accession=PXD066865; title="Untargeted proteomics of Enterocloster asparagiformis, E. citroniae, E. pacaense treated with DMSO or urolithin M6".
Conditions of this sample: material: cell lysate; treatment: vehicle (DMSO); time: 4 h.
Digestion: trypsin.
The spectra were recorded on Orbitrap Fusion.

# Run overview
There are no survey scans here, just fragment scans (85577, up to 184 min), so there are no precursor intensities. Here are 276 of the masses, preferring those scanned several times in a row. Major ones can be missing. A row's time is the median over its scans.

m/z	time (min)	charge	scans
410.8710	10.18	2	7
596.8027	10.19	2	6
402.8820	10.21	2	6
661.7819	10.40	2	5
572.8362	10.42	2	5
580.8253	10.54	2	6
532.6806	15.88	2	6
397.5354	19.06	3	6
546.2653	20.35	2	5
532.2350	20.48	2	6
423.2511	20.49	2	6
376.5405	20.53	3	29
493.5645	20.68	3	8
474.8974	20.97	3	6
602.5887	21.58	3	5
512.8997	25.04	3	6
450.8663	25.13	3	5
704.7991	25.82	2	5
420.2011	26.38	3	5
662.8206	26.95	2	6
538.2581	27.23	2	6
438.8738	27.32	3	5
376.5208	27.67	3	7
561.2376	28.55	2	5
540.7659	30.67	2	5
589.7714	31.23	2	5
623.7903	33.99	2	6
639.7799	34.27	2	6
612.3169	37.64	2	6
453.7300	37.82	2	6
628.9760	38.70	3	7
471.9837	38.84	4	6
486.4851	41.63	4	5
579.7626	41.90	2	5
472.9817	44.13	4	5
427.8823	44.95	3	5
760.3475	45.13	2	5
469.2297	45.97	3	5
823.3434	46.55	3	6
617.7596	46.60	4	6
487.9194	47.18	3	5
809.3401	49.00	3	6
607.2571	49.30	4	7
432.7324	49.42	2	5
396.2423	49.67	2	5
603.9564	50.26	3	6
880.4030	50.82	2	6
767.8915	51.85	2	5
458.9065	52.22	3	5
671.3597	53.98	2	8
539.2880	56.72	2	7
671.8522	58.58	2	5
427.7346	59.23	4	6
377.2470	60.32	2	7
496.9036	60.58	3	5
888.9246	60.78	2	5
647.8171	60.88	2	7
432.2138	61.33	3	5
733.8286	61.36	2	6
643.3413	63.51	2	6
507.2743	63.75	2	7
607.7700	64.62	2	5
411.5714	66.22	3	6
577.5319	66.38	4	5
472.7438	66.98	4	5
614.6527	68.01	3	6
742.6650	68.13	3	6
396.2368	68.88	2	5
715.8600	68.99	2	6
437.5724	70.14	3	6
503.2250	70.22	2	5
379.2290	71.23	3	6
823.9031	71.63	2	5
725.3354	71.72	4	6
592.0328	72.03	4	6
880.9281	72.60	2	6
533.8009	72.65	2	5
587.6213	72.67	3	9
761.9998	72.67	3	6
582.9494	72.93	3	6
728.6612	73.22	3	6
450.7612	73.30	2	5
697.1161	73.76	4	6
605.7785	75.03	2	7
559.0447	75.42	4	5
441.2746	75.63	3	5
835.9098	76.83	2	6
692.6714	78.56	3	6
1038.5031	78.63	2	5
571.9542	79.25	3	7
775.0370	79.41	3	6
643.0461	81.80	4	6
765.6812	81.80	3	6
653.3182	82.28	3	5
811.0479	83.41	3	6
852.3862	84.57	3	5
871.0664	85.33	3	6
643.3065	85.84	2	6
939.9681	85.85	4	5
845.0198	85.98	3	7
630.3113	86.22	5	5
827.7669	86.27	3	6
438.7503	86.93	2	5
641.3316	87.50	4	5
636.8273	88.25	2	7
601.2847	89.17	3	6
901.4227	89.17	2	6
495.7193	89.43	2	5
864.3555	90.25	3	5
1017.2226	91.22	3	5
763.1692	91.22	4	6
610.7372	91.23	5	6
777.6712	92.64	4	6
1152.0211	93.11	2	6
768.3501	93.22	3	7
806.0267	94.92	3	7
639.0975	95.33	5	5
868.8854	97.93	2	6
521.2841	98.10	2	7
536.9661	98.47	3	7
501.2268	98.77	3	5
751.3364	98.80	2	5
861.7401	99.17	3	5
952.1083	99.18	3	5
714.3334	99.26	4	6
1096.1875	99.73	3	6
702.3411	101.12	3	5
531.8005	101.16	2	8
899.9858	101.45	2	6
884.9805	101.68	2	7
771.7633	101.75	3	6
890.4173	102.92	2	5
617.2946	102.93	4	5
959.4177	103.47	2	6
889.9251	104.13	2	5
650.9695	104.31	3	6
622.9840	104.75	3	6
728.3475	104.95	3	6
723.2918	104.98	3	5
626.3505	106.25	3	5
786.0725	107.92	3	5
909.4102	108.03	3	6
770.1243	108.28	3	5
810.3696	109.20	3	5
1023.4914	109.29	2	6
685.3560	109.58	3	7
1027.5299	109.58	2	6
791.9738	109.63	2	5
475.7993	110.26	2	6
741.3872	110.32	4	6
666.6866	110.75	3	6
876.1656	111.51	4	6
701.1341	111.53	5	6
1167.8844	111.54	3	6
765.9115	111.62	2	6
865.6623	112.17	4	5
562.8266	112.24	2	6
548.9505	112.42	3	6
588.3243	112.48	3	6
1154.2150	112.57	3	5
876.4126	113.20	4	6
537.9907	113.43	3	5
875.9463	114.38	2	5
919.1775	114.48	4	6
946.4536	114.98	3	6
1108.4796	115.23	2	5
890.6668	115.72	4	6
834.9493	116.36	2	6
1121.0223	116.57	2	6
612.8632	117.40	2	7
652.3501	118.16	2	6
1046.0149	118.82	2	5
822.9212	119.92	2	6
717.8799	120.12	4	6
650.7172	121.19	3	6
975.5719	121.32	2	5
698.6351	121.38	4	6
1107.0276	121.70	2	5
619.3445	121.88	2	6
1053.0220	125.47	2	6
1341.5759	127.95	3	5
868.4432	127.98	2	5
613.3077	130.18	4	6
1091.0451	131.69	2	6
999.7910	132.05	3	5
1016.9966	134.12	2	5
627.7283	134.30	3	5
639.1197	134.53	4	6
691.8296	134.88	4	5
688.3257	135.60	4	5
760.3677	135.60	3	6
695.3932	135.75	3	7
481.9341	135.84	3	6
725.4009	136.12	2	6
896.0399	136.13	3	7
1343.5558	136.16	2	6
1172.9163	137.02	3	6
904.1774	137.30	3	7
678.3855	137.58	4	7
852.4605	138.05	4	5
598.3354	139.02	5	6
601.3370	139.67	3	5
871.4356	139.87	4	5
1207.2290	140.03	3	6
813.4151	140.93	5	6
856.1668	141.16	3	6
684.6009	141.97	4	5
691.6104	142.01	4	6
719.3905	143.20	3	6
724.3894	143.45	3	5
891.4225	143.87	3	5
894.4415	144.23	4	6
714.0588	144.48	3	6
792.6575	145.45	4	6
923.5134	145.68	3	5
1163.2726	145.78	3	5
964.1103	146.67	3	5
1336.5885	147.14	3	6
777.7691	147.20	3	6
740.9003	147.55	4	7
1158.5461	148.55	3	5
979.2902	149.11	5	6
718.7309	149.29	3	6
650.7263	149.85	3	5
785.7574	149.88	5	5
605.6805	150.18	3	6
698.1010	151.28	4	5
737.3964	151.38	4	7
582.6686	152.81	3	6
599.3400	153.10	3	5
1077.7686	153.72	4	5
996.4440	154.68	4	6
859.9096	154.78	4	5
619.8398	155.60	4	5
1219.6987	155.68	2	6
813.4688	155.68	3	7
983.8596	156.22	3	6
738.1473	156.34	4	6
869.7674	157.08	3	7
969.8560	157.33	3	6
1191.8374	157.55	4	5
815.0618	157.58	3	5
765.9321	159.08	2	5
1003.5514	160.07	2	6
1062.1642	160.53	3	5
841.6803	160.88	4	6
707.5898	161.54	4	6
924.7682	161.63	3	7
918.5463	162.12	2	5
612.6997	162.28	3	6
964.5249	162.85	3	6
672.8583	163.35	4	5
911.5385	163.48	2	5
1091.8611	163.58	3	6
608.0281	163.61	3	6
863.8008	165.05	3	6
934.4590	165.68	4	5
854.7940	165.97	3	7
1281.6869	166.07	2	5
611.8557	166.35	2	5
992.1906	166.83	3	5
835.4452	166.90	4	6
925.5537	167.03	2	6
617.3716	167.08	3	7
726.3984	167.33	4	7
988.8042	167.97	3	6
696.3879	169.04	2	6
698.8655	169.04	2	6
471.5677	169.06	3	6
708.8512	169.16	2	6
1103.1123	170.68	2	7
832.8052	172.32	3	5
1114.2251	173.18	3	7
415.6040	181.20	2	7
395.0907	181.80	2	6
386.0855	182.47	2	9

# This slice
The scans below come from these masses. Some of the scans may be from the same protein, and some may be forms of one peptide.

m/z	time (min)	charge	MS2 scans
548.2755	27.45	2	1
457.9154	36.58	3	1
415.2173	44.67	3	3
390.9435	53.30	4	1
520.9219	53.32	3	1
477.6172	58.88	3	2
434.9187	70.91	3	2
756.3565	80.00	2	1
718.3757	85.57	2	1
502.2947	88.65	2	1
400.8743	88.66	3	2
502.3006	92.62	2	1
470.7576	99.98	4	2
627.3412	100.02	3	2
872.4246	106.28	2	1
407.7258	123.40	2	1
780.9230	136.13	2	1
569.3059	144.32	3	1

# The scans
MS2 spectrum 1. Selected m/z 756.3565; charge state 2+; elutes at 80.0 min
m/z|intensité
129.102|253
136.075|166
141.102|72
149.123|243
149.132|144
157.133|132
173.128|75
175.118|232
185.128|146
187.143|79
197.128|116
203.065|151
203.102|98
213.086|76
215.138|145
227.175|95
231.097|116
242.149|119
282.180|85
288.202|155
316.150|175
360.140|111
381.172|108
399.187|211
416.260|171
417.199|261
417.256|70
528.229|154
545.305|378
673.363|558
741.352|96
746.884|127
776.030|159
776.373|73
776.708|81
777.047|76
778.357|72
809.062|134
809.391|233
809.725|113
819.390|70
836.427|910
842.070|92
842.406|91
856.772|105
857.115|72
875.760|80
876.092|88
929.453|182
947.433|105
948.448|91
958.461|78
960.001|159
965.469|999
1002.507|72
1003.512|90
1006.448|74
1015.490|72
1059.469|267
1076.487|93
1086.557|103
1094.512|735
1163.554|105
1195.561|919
Fragment assignments: y1 +R (175.118) | y2 +L (288.202) | y3 +Q (416.260) | y4 +E (545.305) | y5 +Q (673.363) | y6 +Y (836.427) | y7 +E (965.469) | y8 +E (1094.512) | y9 +T (1195.561) | b2 +SD (203.065) | b3 +I (316.150) | b4 +T (417.199) | y7-NH3 (948.448) | b4-H2O (399.187) | b5-H2O (528.229) | int. IT-CO (187.143) | int. IT-H2O (197.128) | int. TE-CO (203.102) | int. TE-H2O (213.086) | int. IT (215.138) | int. TE (231.097) | int. QL (242.149) | int. TEE (360.140) | imm(Y) (136.075)
Candidate: SDITEEYQEQLR at M+1 0.99
Protein: GGDEF domain-containing protein (WMQ36_30185, A0ABV1DJA4, Enterocloster hominis)

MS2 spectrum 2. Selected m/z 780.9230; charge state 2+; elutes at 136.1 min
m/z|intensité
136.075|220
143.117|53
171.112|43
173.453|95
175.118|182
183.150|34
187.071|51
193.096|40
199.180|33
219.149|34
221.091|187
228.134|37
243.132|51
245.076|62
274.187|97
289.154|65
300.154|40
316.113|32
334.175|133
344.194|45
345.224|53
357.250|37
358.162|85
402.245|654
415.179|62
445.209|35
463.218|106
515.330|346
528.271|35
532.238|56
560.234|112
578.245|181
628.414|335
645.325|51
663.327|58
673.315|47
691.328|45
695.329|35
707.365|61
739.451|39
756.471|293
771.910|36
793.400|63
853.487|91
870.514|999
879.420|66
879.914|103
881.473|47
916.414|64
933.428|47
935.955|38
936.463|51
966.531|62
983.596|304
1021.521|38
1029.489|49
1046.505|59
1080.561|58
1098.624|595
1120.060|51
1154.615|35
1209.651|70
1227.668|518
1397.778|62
Fragment assignments: y1 +R (175.118) | y2 +V (274.187) | y3 +A (345.224) | y4 +G (402.245) | y5 +I (515.330) | y6 +L (628.414) | y7 +Q (756.471) | y8 +N (870.514) | y9 +I (983.596) | y10 +D (1098.624) | y11 +E (1227.668) | y13 +GI (1397.778) | b2 +YG (221.091) | b3 +I (334.175) | b4 +E (463.218) | b5 +D (578.245) | b6 +I (691.328) | b8 +NQ (933.428) | b9 +L (1046.505) | y7-NH3 (739.451) | y8-NH3 (853.487) | y11-H2O (1209.651) | b4-H2O (445.209) | b5-H2O (560.234) | b6-H2O (673.315) | b9-NH3 (1029.489) | a2 (193.096) | precursor-H2O++ (771.910) | int. GI-CO (143.117) | int. GI (171.112) | int. IN (228.134) | int. IE (243.132) | int. ED (245.076) | int. GIE (300.154) | int. IED (358.162) | int. GIED (415.179) | imm(Y) (136.075)
Candidate: YGIEDINQLIGAVR 0.99
Protein: Dihydroorotate dehydrogenase (pyrD, A0A3E2VNA5, Enterocloster citroniae)

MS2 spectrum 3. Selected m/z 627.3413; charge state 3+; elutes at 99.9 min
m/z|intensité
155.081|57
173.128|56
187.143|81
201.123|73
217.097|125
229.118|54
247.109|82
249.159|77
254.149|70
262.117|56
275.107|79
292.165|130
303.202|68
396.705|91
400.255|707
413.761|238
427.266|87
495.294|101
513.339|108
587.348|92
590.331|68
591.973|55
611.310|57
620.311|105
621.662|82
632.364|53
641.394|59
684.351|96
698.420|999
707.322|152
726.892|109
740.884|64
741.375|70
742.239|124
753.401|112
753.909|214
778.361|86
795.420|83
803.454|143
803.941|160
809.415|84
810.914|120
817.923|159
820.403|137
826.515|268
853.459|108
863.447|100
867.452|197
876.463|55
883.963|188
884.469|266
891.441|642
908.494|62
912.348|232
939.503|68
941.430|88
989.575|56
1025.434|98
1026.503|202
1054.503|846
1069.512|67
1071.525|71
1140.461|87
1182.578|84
Fragment assignments: y3 +GVK (303.202) | y4 +P (400.255) | y5 +I (513.339) | y6 +Q (641.394) | y7 +G (698.420) | y8 +K (826.515) | y8++ (413.761) | y9 +Y (989.575) | y9++ (495.294) | y11++ +LA (587.348) | y14++ +FRE (803.454) | y15++ +C[+58.0055] (883.963) | b2 +IC[+58.0055] (275.107) | b5 +FRE (707.322) | b6 +L (820.403) | b7 +A (891.441) | b8 +Y (1054.503) | b9 +K (1182.578) | b10++ +G (620.311) | b11++ +Q (684.351) | b12++ +I (740.884) | b14++ +PG (817.923) | b15++ +V (867.452) | b10-H2O++ (611.310) | b14-NH3++ (809.415) | a2 (247.109) | a7 (863.447) | a8 (1026.503) | precursor-NH3+++ (621.662) | int. PG (155.081) | int. PGV (254.149) | int. YK (292.165) | int. KGQI (427.266) | y15++ 13C (884.469)
Candidate: IC[+58.0055]FRELAYKGQIPGVK 0.90
Protein: Small ribosomal subunit protein uS14 (rpsZ, A0A3E2V8R2, Enterocloster citroniae)

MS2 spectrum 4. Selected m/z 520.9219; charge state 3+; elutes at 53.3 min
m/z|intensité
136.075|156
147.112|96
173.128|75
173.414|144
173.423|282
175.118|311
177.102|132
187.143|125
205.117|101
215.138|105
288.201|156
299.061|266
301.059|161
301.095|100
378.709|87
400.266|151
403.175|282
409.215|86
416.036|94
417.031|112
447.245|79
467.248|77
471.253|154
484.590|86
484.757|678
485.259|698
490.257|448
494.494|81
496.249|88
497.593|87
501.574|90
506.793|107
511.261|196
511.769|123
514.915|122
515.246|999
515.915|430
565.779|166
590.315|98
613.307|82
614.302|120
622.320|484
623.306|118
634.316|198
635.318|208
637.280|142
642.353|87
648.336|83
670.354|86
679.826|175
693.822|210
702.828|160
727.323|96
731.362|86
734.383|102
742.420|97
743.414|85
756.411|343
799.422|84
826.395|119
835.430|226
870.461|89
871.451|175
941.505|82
Fragment assignments: y1 +R (175.118) | y2 +L (288.201) | y6 (756.411) | y6++ (378.709) | y9++ +C[+58.0055]GR (565.779) | y10++ +I (622.320) | y11+++ +R (467.248) | b6++ (403.175) | b10++ (637.280) | b11++ +L (693.822) | b2-NH3 (301.095) | precursor-H2O+++ (514.915) | precursor-NH3+++ (515.246) | imm(Y) (136.075)
Candidate: C[+58.0055]RIC[+58.0055]GRPHAYLR 0.90
Protein: Small ribosomal subunit protein uS14 (rpsZ, A0A3E2V8R2, Enterocloster citroniae)

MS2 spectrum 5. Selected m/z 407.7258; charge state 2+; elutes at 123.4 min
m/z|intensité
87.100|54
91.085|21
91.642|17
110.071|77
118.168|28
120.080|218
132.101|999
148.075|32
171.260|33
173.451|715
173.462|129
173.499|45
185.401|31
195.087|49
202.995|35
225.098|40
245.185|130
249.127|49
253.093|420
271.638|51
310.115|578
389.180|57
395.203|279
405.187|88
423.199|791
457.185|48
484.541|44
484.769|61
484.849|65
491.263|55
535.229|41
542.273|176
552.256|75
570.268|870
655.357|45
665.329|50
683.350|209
Fragment assignments: y1 +L (132.101) | y2 +L (245.185) | b2 +DH (253.093) | b3 +G (310.115) | b4 +I (423.199) | b5 +F (570.268) | b6 +L (683.350) | b4-H2O (405.187) | b5-H2O (552.256) | a2 (225.098) | a4 (395.203) | a5 (542.273) | a6 (655.357) | int. HG (195.087) | imm(H) (110.071) | imm(F) (120.080)
Candidate: DHGIFLL 0.99
Protein: Aspartate--ammonia ligase (asnA, C0D584, [Clostridium] asparagiforme)

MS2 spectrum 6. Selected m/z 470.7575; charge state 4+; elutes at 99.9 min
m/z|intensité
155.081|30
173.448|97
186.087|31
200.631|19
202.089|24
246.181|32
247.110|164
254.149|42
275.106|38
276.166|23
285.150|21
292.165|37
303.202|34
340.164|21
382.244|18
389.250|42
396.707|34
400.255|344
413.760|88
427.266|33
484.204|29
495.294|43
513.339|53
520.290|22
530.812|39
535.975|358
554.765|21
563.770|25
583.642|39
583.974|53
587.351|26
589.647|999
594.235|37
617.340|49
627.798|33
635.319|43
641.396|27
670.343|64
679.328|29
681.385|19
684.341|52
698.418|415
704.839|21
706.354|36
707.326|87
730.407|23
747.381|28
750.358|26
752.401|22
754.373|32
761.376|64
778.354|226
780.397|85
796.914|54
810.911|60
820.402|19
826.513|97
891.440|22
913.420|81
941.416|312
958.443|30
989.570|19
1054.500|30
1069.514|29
The same neutral mass as scan 3, at another charge and at about the same time. Recurring here: scan 3's y5, y6, y7, y8, y8++, y9, y9++ and y11++.
Fragment assignments: y2 +VK (246.181) | y3 +G (303.202) | y4 +P (400.255) | y4++ (200.631) | y5 +I (513.339) | y6 +Q (641.396) | y7 +G (698.418) | y8 +K (826.513) | y8++ (413.760) | y9 +Y (989.570) | y9++ (495.294) | y10++ +A (530.812) | y11++ +L (587.351) | y14+++ +FRE (535.975) | y15+++ +C[+58.0055] (589.647) | b2 +IC[+58.0055] (275.106) | b6 (820.402) | b7 +A (891.440) | b8 +Y (1054.500) | b11++ +KGQ (684.341) | y4-H2O (382.244) | b13-H2O++ (780.397) | a2 (247.110) | int. PG (155.081) | int. GQ (186.087) | int. PGV (254.149) | int. YK (292.165) | int. KGQI (427.266) | int. C[+58.0055]FRE (594.235)
Candidate: IC[+58.0055]FRELAYKGQIPGVK 0.90
Protein: Small ribosomal subunit protein uS14 (rpsZ, A0A3E2V8R2, Enterocloster citroniae)

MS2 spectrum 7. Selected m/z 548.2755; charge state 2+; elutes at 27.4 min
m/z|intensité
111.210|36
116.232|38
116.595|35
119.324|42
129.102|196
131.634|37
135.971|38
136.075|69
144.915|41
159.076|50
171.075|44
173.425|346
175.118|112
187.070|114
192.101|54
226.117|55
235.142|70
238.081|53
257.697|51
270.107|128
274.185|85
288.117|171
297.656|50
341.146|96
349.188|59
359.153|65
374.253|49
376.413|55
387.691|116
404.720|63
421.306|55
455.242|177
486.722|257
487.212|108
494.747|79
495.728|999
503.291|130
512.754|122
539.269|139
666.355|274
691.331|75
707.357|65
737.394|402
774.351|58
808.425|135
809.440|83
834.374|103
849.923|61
Fragment assignments: y1 +R (175.118) | y3 +AK (374.253) | y4 +E (503.291) | y5 +Y (666.355) | y6 +A (737.394) | y7 +A (808.425) | y7++ (404.720) | y8++ +T (455.242) | y9++ +D (512.754) | b2 +AD (187.070) | b3 +T (288.117) | b4 +A (359.153) | b3-H2O (270.107) | b4-H2O (341.146) | a2 (159.076) | precursor-H2O++ (539.269) | imm(Y) (136.075)
Candidate: ADTAAYEAKR 0.99
Protein: GGDEF domain-containing protein (WMQ36_30185, A0ABV1DJA4, Enterocloster hominis)

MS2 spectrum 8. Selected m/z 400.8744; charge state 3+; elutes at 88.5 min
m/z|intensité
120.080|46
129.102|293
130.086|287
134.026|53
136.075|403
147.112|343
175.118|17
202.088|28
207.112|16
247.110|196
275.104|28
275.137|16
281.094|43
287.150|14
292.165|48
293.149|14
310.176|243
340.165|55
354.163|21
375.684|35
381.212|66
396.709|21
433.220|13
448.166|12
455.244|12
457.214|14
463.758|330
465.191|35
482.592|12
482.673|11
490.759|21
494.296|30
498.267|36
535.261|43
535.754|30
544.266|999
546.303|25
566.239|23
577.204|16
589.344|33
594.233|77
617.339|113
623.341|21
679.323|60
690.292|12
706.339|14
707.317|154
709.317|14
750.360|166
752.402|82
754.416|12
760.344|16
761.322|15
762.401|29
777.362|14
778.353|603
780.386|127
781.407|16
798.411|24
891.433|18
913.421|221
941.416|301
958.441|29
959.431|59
Compared with scan 6, the neutral mass is about 679.40 Da lighter. Recurring here: that scan's b2 and b7. Shifted by that mass: that scan's y8 to 147.112 (y1 here), y9 to 310.176 (y2 here).
Fragment assignments: y1 +K (147.112) | y2 +Y (310.176) | y3 +A (381.212) | y4 +L (494.296) | y5 +E (623.341) | y7++ +FR (463.758) | y8++ +C[+58.0055] (544.266) | b2 +IC[+58.0055] (275.104) | b5 +FRE (707.317) | b5++ (354.163) | b7 +LA (891.433) | y1-H2O (129.102) | y1-NH3 (130.086) | y2-H2O (292.165) | y2-NH3 (293.149) | y7-NH3++ (455.244) | y8-H2O++ (535.261) | y8-NH3++ (535.754) | b5-NH3 (690.292) | a2 (247.110) | a5 (679.323) | int. FRE (433.220) | int. C[+58.0055]FR (465.191) | int. FREL (546.303) | int. C[+58.0055]FRE (594.233) | imm(F) (120.080) | imm(Y) (136.075)
Candidate: IC[+58.0055]FRELAYK 0.90
Protein: Small ribosomal subunit protein uS14 (rpsZ, A0A3E2V8R2, Enterocloster citroniae)

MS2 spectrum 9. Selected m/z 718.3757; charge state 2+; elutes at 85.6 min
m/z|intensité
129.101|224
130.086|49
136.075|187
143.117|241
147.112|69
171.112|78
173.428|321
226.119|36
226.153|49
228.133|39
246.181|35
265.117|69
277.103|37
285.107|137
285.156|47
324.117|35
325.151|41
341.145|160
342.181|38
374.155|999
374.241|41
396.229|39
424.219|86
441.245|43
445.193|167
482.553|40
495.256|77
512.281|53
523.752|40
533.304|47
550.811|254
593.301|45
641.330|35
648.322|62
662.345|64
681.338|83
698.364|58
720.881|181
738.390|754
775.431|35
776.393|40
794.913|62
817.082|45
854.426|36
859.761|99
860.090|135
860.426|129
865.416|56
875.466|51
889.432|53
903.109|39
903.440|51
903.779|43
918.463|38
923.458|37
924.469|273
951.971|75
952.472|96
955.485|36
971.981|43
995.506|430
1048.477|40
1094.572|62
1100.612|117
Fragment assignments: y6 (641.330) | y7 +P (738.390) | y8 +W (924.469) | y9 +A (995.506) | y10 +V (1094.572) | b3 +GVA (228.133) | b4 +N (342.181) | b5 +V (441.245) | b6 +A (512.281) | b7 +W (698.364) | b4-NH3 (325.151) | b5-NH3 (424.219) | b6-NH3 (495.256) | b7-NH3 (681.338) | a2 (129.101) | int. VAN (285.156)
Candidate: GVANVAWPGNPTPR 0.90
Protein: Dihydroorotate dehydrogenase (pyrD, A0A3E2VNA5, Enterocloster citroniae)

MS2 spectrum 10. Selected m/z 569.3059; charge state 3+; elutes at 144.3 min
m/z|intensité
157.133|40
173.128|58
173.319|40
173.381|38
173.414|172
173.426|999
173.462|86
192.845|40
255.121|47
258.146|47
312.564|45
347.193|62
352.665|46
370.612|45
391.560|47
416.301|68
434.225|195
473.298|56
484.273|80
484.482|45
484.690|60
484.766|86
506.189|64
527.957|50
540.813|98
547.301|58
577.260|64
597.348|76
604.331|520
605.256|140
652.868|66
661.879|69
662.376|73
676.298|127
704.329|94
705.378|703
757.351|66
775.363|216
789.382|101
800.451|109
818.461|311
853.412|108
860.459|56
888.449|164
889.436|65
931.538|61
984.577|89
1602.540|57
Fragment assignments: y3 +AEK (347.193) | y4 +S (434.225) | y6 +GI (604.331) | y7 +T (705.378) | y8 +L (818.461) | y9 +L (931.538) | b6 (605.256) | b7 +V (704.329) | b8 +A (775.363) | b9 +L (888.449) | y2-H2O (258.146) | y8-H2O (800.451) | y10-H2O (984.577) | b8-H2O (757.351) | a6 (577.260)
Candidate: VGGDEFVALLTGISAEK 0.99
Protein: GGDEF domain-containing protein (WMQ36_30185, A0ABV1DJA4, Enterocloster hominis)

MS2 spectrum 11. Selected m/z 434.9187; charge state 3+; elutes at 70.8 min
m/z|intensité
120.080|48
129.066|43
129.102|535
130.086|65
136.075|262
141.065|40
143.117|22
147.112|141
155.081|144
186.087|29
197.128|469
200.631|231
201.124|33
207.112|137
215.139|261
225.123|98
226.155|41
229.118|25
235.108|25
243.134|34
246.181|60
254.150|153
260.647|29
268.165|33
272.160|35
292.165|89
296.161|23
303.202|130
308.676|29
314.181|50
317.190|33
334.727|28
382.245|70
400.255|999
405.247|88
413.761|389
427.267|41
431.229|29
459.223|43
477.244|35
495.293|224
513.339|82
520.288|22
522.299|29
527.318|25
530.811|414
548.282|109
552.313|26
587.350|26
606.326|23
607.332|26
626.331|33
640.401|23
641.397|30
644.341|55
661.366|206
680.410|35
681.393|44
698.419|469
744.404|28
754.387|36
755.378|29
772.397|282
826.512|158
Relative to scan 6, the neutral mass is about 577.27 Da lighter. Recurring here: that scan's y5, y6, y7, y8, y8++, y9++, y10++ and y11++. Shifted by that mass: that scan's b6 to 243.134 (b2 here).
Fragment assignments: y1 +K (147.112) | y2 +V (246.181) | y3 +G (303.202) | y4 +P (400.255) | y4++ (200.631) | y5 +I (513.339) | y6 +Q (641.397) | y7 +G (698.419) | y8 +K (826.512) | y8++ (413.761) | y9++ +Y (495.293) | y10++ +A (530.811) | y11++ +L (587.350) | b2 +EL (243.134) | y1-H2O (129.102) | y1-NH3 (130.086) | y4-H2O (382.245) | y7-NH3 (681.393) | y8-NH3++ (405.247) | y10-NH3++ (522.299) | b2-H2O (225.123) | b3-H2O (296.161) | b4-H2O (459.223) | b6-H2O (644.341) | b7-H2O (772.397) | a2 (215.139) | int. PG (155.081) | int. GQ (186.087) | int. AY-CO (207.112) | int. AY (235.108) | int. PGV (254.150) | int. IPG (268.165) | int. YK (292.165) | int. KGQ (314.181) | int. KGQI (427.267) | int. YKGQ (477.244) | imm(Y) (136.075)
Candidate: ELAYKGQIPGVK 0.99
Protein: Small ribosomal subunit protein uS14 (rpsZ, A0A3E2V8R2, Enterocloster citroniae)

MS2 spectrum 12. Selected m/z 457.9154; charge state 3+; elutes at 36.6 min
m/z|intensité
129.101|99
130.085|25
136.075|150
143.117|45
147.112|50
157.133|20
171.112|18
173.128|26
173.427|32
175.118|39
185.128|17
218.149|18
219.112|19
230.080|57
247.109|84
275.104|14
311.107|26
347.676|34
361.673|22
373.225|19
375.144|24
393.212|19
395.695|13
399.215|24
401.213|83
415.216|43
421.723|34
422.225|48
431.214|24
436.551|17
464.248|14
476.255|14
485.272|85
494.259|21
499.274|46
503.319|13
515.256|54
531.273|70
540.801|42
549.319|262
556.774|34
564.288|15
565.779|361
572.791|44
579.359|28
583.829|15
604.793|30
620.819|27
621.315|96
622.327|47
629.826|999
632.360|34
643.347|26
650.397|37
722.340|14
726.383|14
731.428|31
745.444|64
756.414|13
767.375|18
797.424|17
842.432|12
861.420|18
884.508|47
Fragment assignments: y1 +K (147.112) | y4 +YLR (579.359) | y5 +A (650.397) | y7 +PH (884.508) | y9++ +GR (549.319) | y10++ +C[+58.0055] (629.826) | b2 +IC[+58.0055] (275.104) | b6 (722.340) | b6++ (361.673) | y1-H2O (129.101) | y1-NH3 (130.085) | y9-NH3++ (540.801) | y10-NH3++ (621.315) | a2 (247.109) | int. C[+58.0055]GR (375.144) | imm(Y) (136.075)
Candidate: IC[+58.0055]GRPHAYLRK 0.90
Protein: Small ribosomal subunit protein uS14 (rpsZ, A0A3E2V8R2, Enterocloster citroniae)

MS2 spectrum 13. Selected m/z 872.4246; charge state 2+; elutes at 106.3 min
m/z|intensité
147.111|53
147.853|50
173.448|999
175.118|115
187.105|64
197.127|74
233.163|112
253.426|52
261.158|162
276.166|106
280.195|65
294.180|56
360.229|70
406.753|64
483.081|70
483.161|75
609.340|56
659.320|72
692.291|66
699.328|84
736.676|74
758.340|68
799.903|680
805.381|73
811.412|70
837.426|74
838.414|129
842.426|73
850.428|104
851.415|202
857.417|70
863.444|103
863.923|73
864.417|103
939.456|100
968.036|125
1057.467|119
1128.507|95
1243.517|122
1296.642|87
Fragment assignments: no ion series assigned
Candidate: unassigned

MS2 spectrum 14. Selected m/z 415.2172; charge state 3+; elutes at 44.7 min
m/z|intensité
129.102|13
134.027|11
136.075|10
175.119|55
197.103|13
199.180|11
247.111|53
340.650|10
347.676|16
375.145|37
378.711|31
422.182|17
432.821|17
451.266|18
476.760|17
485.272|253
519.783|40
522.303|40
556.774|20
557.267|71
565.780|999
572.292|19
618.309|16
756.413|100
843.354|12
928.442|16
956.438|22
Compared with scan 12, this peptide measures about 128.09 Da lighter. Shifted by that mass, divided by the ion's charge: that scan's y4 to 451.266 (y3 here), y5 to 522.303 (y4 here), y7 to 756.413 (y6 here), y9++ to 485.272 (y8++ here), y10++ to 565.780 (y9++ here).
Fragment assignments: y1 +R (175.119) | y3 +YL (451.266) | y4 +A (522.303) | y6 +PH (756.413) | y6++ (378.711) | y8++ +GR (485.272) | y9++ +C[+58.0055] (565.780) | b8 (956.438) | y8-NH3++ (476.760) | y9-NH3++ (557.267) | a2 (247.111) | a8 (928.442) | int. C[+58.0055]GR (375.145) | imm(Y) (136.075)
Candidate: IC[+58.0055]GRPHAYLR 0.90
Protein: Small ribosomal subunit protein uS14 (rpsZ, A0A3E2V8R2, Enterocloster citroniae)

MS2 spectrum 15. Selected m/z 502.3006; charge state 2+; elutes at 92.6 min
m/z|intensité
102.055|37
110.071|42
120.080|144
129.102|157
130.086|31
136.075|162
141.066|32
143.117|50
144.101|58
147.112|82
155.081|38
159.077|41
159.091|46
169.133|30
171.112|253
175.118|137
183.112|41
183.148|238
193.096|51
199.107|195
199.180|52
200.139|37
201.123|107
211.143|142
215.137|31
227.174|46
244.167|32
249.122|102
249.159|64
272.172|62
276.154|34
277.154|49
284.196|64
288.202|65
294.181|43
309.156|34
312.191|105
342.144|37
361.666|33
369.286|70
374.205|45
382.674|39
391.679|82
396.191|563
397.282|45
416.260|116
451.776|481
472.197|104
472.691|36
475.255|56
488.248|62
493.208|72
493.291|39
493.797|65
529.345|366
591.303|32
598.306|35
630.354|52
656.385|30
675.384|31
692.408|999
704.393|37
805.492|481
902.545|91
Fragment assignments: y1 +R (175.118) | y2 +L (288.202) | y3 +Q (416.260) | y4 +L (529.345) | y5 +Y (692.408) | y6 +I (805.492) | y7 +P (902.545) | y7++ (451.776) | b2 +TP (199.107) | b3 +I (312.191) | b4 +Y (475.255) | y5-NH3 (675.384) | b3-H2O (294.181) | a2 (171.112) | a3 (284.196) | precursor-H2O++ (493.291) | int. PI-CO (183.148) | int. PI (211.143) | int. IY-CO (249.159) | int. IY (277.154) | int. PIY (374.205) | imm(Y) (136.075)
Candidate: TPIYLQLR 0.99
Protein: Transcriptional regulator, GntR family (CLOSTASPAR_00639, C0CUV0, [Clostridium] asparagiforme)

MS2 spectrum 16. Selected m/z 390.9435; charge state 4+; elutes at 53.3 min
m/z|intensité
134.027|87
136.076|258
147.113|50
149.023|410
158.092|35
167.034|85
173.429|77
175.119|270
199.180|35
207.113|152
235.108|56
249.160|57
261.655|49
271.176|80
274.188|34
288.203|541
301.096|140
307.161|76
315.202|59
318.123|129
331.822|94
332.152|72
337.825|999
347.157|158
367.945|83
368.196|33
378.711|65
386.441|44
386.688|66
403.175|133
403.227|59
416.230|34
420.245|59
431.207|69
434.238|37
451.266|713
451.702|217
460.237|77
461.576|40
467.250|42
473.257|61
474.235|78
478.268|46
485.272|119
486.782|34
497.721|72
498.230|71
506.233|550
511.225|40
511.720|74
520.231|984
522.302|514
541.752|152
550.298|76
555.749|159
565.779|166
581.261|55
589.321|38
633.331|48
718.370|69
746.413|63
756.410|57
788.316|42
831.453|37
The same neutral mass as scan 4, in a different charge state and at about the same time. Recurring here: scan 4's b6++, y1, y2, y6, y6++, y9++ and y11+++.
Fragment assignments: y1 +R (175.119) | y2 +L (288.203) | y3 +Y (451.266) | y4 +A (522.302) | y4++ (261.655) | y6 +PH (756.410) | y6++ (378.711) | y8++ +GR (485.272) | y9++ +C[+58.0055] (565.779) | y11+++ +RI (467.250) | b2 +C[+58.0055]R (318.123) | b3 +I (431.207) | b6++ +C[+58.0055]GR (403.175) | b7++ +P (451.702) | b8++ +H (520.231) | b8+++ (347.157) | b9++ +A (555.749) | y1-NH3 (158.092) | y2-NH3 (271.176) | y3-NH3 (434.238) | b2-NH3 (301.096) | b6-NH3 (788.316) | b8-H2O++ (511.225) | b8-NH3++ (511.720) | a1 (134.027) | precursor-H2O++++ (386.441) | precursor-NH3++++ (386.688) | int. AY-CO (207.113) | int. AY (235.108) | imm(Y) (136.076)
Candidate: C[+58.0055]RIC[+58.0055]GRPHAYLR 0.90
Protein: Small ribosomal subunit protein uS14 (rpsZ, A0A3E2V8R2, Enterocloster citroniae)

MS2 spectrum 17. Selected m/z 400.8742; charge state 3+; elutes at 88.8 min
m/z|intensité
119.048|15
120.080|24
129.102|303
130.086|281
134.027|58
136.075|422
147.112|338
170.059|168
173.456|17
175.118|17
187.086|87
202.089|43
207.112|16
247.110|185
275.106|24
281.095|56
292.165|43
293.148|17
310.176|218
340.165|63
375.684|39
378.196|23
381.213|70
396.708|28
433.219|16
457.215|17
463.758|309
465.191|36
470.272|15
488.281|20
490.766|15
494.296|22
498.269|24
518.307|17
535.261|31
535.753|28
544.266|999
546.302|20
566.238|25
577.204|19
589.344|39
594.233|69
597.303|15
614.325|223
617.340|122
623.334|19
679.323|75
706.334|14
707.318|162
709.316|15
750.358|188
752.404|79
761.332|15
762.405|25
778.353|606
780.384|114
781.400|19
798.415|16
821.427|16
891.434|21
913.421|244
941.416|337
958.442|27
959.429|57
Same precursor as scan 8 and at about the same time. The peaks in common include scan 8's b7, y1, y2, y3, y4, y5, y7++ and y8++.
Fragment assignments: y1 +K (147.112) | y2 +Y (310.176) | y3 +A (381.213) | y4 +L (494.296) | y5 +E (623.334) | y7++ +FR (463.758) | y8++ +C[+58.0055] (544.266) | b2 +IC[+58.0055] (275.106) | b5 +FRE (707.318) | b7 +LA (891.434) | y1-H2O (129.102) | y1-NH3 (130.086) | y2-H2O (292.165) | y2-NH3 (293.148) | y8-H2O++ (535.261) | y8-NH3++ (535.753) | a2 (247.110) | a5 (679.323) | int. FRE (433.219) | int. C[+58.0055]FR (465.191) | int. RELA (470.272) | int. FREL (546.302) | int. C[+58.0055]FRE (594.233) | imm(F) (120.080) | imm(Y) (136.075)
Candidate: IC[+58.0055]FRELAYK 0.90
Protein: Small ribosomal subunit protein uS14 (rpsZ, A0A3E2V8R2, Enterocloster citroniae)

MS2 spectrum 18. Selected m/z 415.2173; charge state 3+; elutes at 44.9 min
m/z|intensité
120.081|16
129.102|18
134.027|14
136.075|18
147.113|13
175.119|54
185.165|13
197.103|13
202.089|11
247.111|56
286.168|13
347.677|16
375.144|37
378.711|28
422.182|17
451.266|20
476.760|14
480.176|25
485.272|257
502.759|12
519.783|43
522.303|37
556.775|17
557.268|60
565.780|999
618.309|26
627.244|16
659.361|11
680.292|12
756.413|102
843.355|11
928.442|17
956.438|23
Same precursor as scan 14 and at about the same time. Recurring here: scan 14's b8, y1, y3, y4, y6, y6++, y8++ and y9++.
Fragment assignments: y1 +R (175.119) | y3 +YL (451.266) | y4 +A (522.303) | y5 +H (659.361) | y6 +P (756.413) | y6++ (378.711) | y8++ +GR (485.272) | y9++ +C[+58.0055] (565.780) | b8 (956.438) | y8-NH3++ (476.760) | y9-NH3++ (557.268) | a2 (247.111) | a8 (928.442) | int. C[+58.0055]GR (375.144) | imm(Y) (136.075)
Candidate: IC[+58.0055]GRPHAYLR 0.90
Protein: Small ribosomal subunit protein uS14 (rpsZ, A0A3E2V8R2, Enterocloster citroniae)

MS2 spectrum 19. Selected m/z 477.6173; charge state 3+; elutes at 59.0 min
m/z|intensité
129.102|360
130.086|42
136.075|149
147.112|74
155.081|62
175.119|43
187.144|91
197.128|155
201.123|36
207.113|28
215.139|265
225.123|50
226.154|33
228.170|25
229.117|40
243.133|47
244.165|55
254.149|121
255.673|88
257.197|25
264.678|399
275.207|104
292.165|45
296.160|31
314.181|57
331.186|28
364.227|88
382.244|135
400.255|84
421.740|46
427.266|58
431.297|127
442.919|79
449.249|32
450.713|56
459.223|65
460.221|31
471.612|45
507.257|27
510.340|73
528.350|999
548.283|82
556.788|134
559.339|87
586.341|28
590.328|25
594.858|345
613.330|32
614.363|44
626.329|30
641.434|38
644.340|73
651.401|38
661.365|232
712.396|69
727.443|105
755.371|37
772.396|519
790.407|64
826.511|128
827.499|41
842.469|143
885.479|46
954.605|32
Against scan 11, this peptide measures about 128.10 Da heavier. Recurring here: scan 11's b2 and y1. Shifted by that mass, divided by the ion's charge: scan 11's y3 to 431.297 (y4 here), y4 to 528.350 (y5 here), y4++ to 264.678 (y5++ here), y5 to 641.434 (y6 here), y7 to 826.511 (y8 here).
Fragment assignments: y1 +K (147.112) | y2 +K (275.207) | y4 +GV (431.297) | y5 +P (528.350) | y5++ (264.678) | y6 +I (641.434) | y8 +GQ (826.511) | y9 +K (954.605) | y10++ +Y (559.339) | y11++ +A (594.858) | y12++ +L (651.401) | b2 +EL (243.133) | b7 (790.407) | y1-H2O (129.102) | y1-NH3 (130.086) | y2-H2O (257.197) | y11-NH3++ (586.341) | b2-H2O (225.123) | b3-H2O (296.160) | b4-H2O (459.223) | b6-H2O (644.340) | b7-H2O (772.396) | b8-H2O (885.479) | a2 (215.139) | precursor-H2O+++ (471.612) | int. PG (155.081) | int. VK (228.170) | int. PGV (254.149) | int. YK (292.165) | int. KGQ (314.181) | int. PGVK (382.244) | int. KGQI (427.266) | imm(Y) (136.075)
Candidate: ELAYKGQIPGVKK 0.99
Protein: Small ribosomal subunit protein uS14 (rpsZ, A0A3E2V8R2, Enterocloster citroniae)

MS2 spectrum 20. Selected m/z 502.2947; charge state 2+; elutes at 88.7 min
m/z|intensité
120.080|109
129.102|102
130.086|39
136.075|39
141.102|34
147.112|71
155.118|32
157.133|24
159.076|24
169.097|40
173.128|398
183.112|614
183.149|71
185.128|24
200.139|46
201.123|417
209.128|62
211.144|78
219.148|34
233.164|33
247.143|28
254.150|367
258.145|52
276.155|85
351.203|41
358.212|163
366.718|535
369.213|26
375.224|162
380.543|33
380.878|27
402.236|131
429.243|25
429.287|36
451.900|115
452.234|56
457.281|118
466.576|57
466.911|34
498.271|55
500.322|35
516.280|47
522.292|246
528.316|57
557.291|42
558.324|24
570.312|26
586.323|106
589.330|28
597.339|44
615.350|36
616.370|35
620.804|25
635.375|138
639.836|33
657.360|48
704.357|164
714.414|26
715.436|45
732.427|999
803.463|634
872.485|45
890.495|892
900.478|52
Fragment assignments: y1 +K (147.112) | y2 +E (276.155) | y3 +V (375.224) | y4 +F (522.292) | y5 +L (635.375) | y6 +P (732.427) | y6++ (366.718) | y7 +A (803.463) | y7++ (402.236) | y8 +S (890.495) | b2 +IS (201.123) | b4 +AP (369.213) | y1-H2O (129.102) | y1-NH3 (130.086) | y2-H2O (258.145) | y6-H2O (714.414) | y8-H2O (872.485) | b2-H2O (183.112) | b3-H2O (254.150) | b4-H2O (351.203) | a2 (173.128) | int. AP-CO (141.102) | int. SA (159.076) | int. AP (169.097) | int. PL-CO (183.149) | int. PL (211.144) | int. FV-CO (219.148) | int. FV (247.143) | int. PLF (358.212) | int. PLFV (457.281) | int. PLFVE (586.323) | imm(F) (120.080)
Candidate: ISAPLFVEK 0.99
Protein: Aspartate--ammonia ligase (asnA, C0D584, [Clostridium] asparagiforme)

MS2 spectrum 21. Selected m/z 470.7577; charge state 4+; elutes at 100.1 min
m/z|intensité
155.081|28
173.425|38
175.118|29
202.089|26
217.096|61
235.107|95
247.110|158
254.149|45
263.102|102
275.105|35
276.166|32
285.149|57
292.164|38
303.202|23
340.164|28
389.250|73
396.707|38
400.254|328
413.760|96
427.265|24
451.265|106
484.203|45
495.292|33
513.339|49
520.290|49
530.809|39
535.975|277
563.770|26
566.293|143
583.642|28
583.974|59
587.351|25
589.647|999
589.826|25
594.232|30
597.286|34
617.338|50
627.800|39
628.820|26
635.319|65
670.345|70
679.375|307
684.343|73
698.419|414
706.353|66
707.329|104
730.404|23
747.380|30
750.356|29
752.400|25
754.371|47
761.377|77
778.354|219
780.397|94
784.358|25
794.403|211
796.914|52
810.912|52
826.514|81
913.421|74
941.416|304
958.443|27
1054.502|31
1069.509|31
Same neutral mass as scan 3, in a different charge state and at about the same time. The peaks in common include scan 3's y3, y4, y5, y7, y8, y8++, y9++ and y11++.
Fragment assignments: y3 +GVK (303.202) | y4 +P (400.254) | y5 +I (513.339) | y7 +GQ (698.419) | y8 +K (826.514) | y8++ (413.760) | y9++ +Y (495.292) | y10++ +A (530.809) | y11++ +L (587.351) | y14+++ +FRE (535.975) | y15+++ +C[+58.0055] (589.647) | b2 +IC[+58.0055] (275.105) | b8 (1054.502) | b11++ +KGQ (684.343) | a2 (247.110) | int. PG (155.081) | int. AY (235.107) | int. PGV (254.149) | int. YK (292.164) | int. KGQI (427.265) | int. C[+58.0055]FRE (594.232)
Candidate: IC[+58.0055]FRELAYKGQIPGVK 0.90
Protein: Small ribosomal subunit protein uS14 (rpsZ, A0A3E2V8R2, Enterocloster citroniae)

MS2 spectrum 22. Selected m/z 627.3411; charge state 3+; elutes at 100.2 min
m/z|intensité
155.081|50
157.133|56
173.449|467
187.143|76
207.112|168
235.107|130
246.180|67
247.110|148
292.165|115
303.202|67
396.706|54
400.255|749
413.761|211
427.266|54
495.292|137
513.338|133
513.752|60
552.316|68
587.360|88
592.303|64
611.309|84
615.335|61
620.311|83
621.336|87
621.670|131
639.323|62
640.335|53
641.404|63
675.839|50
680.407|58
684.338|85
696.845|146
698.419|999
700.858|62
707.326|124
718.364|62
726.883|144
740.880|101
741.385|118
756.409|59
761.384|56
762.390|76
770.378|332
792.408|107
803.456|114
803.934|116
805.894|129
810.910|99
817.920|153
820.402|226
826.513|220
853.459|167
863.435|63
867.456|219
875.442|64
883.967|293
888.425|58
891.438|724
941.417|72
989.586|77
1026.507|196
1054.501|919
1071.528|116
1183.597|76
The same neutral mass as scan 21, at another charge and at about the same time. Shared peaks include scan 21's y3, y4, y5, y7, y8, y8++, y9++ and y11++.
Fragment assignments: y2 +VK (246.180) | y3 +G (303.202) | y4 +P (400.255) | y5 +I (513.338) | y6 +Q (641.404) | y7 +G (698.419) | y8 +K (826.513) | y8++ (413.761) | y9 +Y (989.586) | y9++ (495.292) | y11++ +LA (587.360) | y14++ +FRE (803.456) | y15++ +C[+58.0055] (883.967) | b5 (707.326) | b6 +L (820.402) | b7 +A (891.438) | b8 +Y (1054.501) | b10++ +KG (620.311) | b11++ +Q (684.338) | b12++ +I (740.880) | b14++ +PG (817.920) | b15++ +V (867.456) | y15-NH3++ (875.442) | b10-H2O++ (611.309) | a2 (247.110) | a6 (792.408) | a8 (1026.507) | precursor-H2O+++ (621.336) | precursor-NH3+++ (621.670) | int. PG (155.081) | int. AY-CO (207.112) | int. AY (235.107) | int. YK (292.165) | int. KGQI (427.266) | b12++ 13C (741.385)
Candidate: IC[+58.0055]FRELAYKGQIPGVK 0.90
Protein: Small ribosomal subunit protein uS14 (rpsZ, A0A3E2V8R2, Enterocloster citroniae)

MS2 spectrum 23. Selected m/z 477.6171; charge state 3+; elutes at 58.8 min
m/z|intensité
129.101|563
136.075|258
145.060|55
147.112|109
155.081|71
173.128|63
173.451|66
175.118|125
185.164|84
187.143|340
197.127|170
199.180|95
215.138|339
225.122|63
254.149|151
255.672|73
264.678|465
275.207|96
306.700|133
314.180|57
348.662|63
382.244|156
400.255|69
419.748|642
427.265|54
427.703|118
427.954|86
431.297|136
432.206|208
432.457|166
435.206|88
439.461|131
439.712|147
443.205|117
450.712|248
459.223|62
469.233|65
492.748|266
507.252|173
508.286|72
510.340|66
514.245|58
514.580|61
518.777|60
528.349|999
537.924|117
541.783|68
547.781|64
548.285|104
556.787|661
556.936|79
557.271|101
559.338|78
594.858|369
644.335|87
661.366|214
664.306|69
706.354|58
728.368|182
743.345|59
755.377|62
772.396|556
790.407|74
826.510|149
Same precursor as scan 19 and at about the same time. The peaks in common include scan 19's y1, y2, y4, y5, y5++, y8, y10++ and y11++.
Fragment assignments: y1 +K (147.112) | y2 +K (275.207) | y4 +GV (431.297) | y5 +P (528.349) | y5++ (264.678) | y8 +GQI (826.510) | y10++ +YK (559.338) | y11++ +A (594.858) | b7 (790.407) | y1-H2O (129.101) | b2-H2O (225.122) | b4-H2O (459.223) | b6-H2O (644.335) | b7-H2O (772.396) | a2 (215.138) | int. PGV (254.149) | int. KGQ (314.180) | int. PGVK (382.244) | int. KGQI (427.265) | imm(Y) (136.075)
Candidate: ELAYKGQIPGVKK 0.99
Protein: Small ribosomal subunit protein uS14 (rpsZ, A0A3E2V8R2, Enterocloster citroniae)

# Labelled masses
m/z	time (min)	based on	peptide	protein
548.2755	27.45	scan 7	ADTAAYEAKR	GGDEF domain-containing protein (A0ABV1DJA4)
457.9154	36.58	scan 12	IC[+58.0055]GRPHAYLRK	rpsZ
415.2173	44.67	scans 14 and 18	IC[+58.0055]GRPHAYLR	rpsZ
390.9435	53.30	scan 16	C[+58.0055]RIC[+58.0055]GRPHAYLR	rpsZ
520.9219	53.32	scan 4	C[+58.0055]RIC[+58.0055]GRPHAYLR	rpsZ
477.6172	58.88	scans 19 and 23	ELAYKGQIPGVKK	rpsZ
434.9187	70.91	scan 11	ELAYKGQIPGVK	rpsZ
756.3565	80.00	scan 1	SDITEEYQEQLR at M+1	GGDEF domain-containing protein (A0ABV1DJA4)
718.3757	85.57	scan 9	GVANVAWPGNPTPR	pyrD
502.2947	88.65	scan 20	ISAPLFVEK	asnA
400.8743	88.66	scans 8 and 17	IC[+58.0055]FRELAYK	rpsZ
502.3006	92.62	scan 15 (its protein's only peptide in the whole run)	TPIYLQLR	Transcriptional regulator, GntR family (C0CUV0) (rests on one peptide)
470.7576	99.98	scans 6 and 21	IC[+58.0055]FRELAYKGQIPGVK	rpsZ
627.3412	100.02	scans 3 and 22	IC[+58.0055]FRELAYKGQIPGVK	rpsZ
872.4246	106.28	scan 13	not assigned	-
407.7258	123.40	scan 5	DHGIFLL	asnA
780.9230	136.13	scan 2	YGIEDINQLIGAVR	pyrD
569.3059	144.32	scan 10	VGGDEFVALLTGISAEK	GGDEF domain-containing protein (A0ABV1DJA4)

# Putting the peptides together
- Scans 1, 7 and 10: 3 peptides of GGDEF domain-containing protein (WMQ36_30185, A0ABV1DJA4, Enterocloster hominis). These scans cover residues 142-153, 241-257 and 306-315 of its 340 residues.
- Scans 2 and 9: 2 peptides of Dihydroorotate dehydrogenase (pyrD, A0A3E2VNA5, Enterocloster citroniae). These scans cover residues 45-58 and 287-300 of its 300 residues.
- Scans 3, 4, 6, 8, 11, 12, 14, 16, 17, 18, 19, 21, 22 and 23: 7 peptides of Small ribosomal subunit protein uS14 (rpsZ, A0A3E2V8R2, Enterocloster citroniae). These scans cover residues 24-36 and 42-58 of its 61 residues.
- Scans 5 and 20: 2 peptides of Aspartate--ammonia ligase (asnA, C0D584, [Clostridium] asparagiforme). These scans cover residues 75-83 and 362-368 of its 368 residues.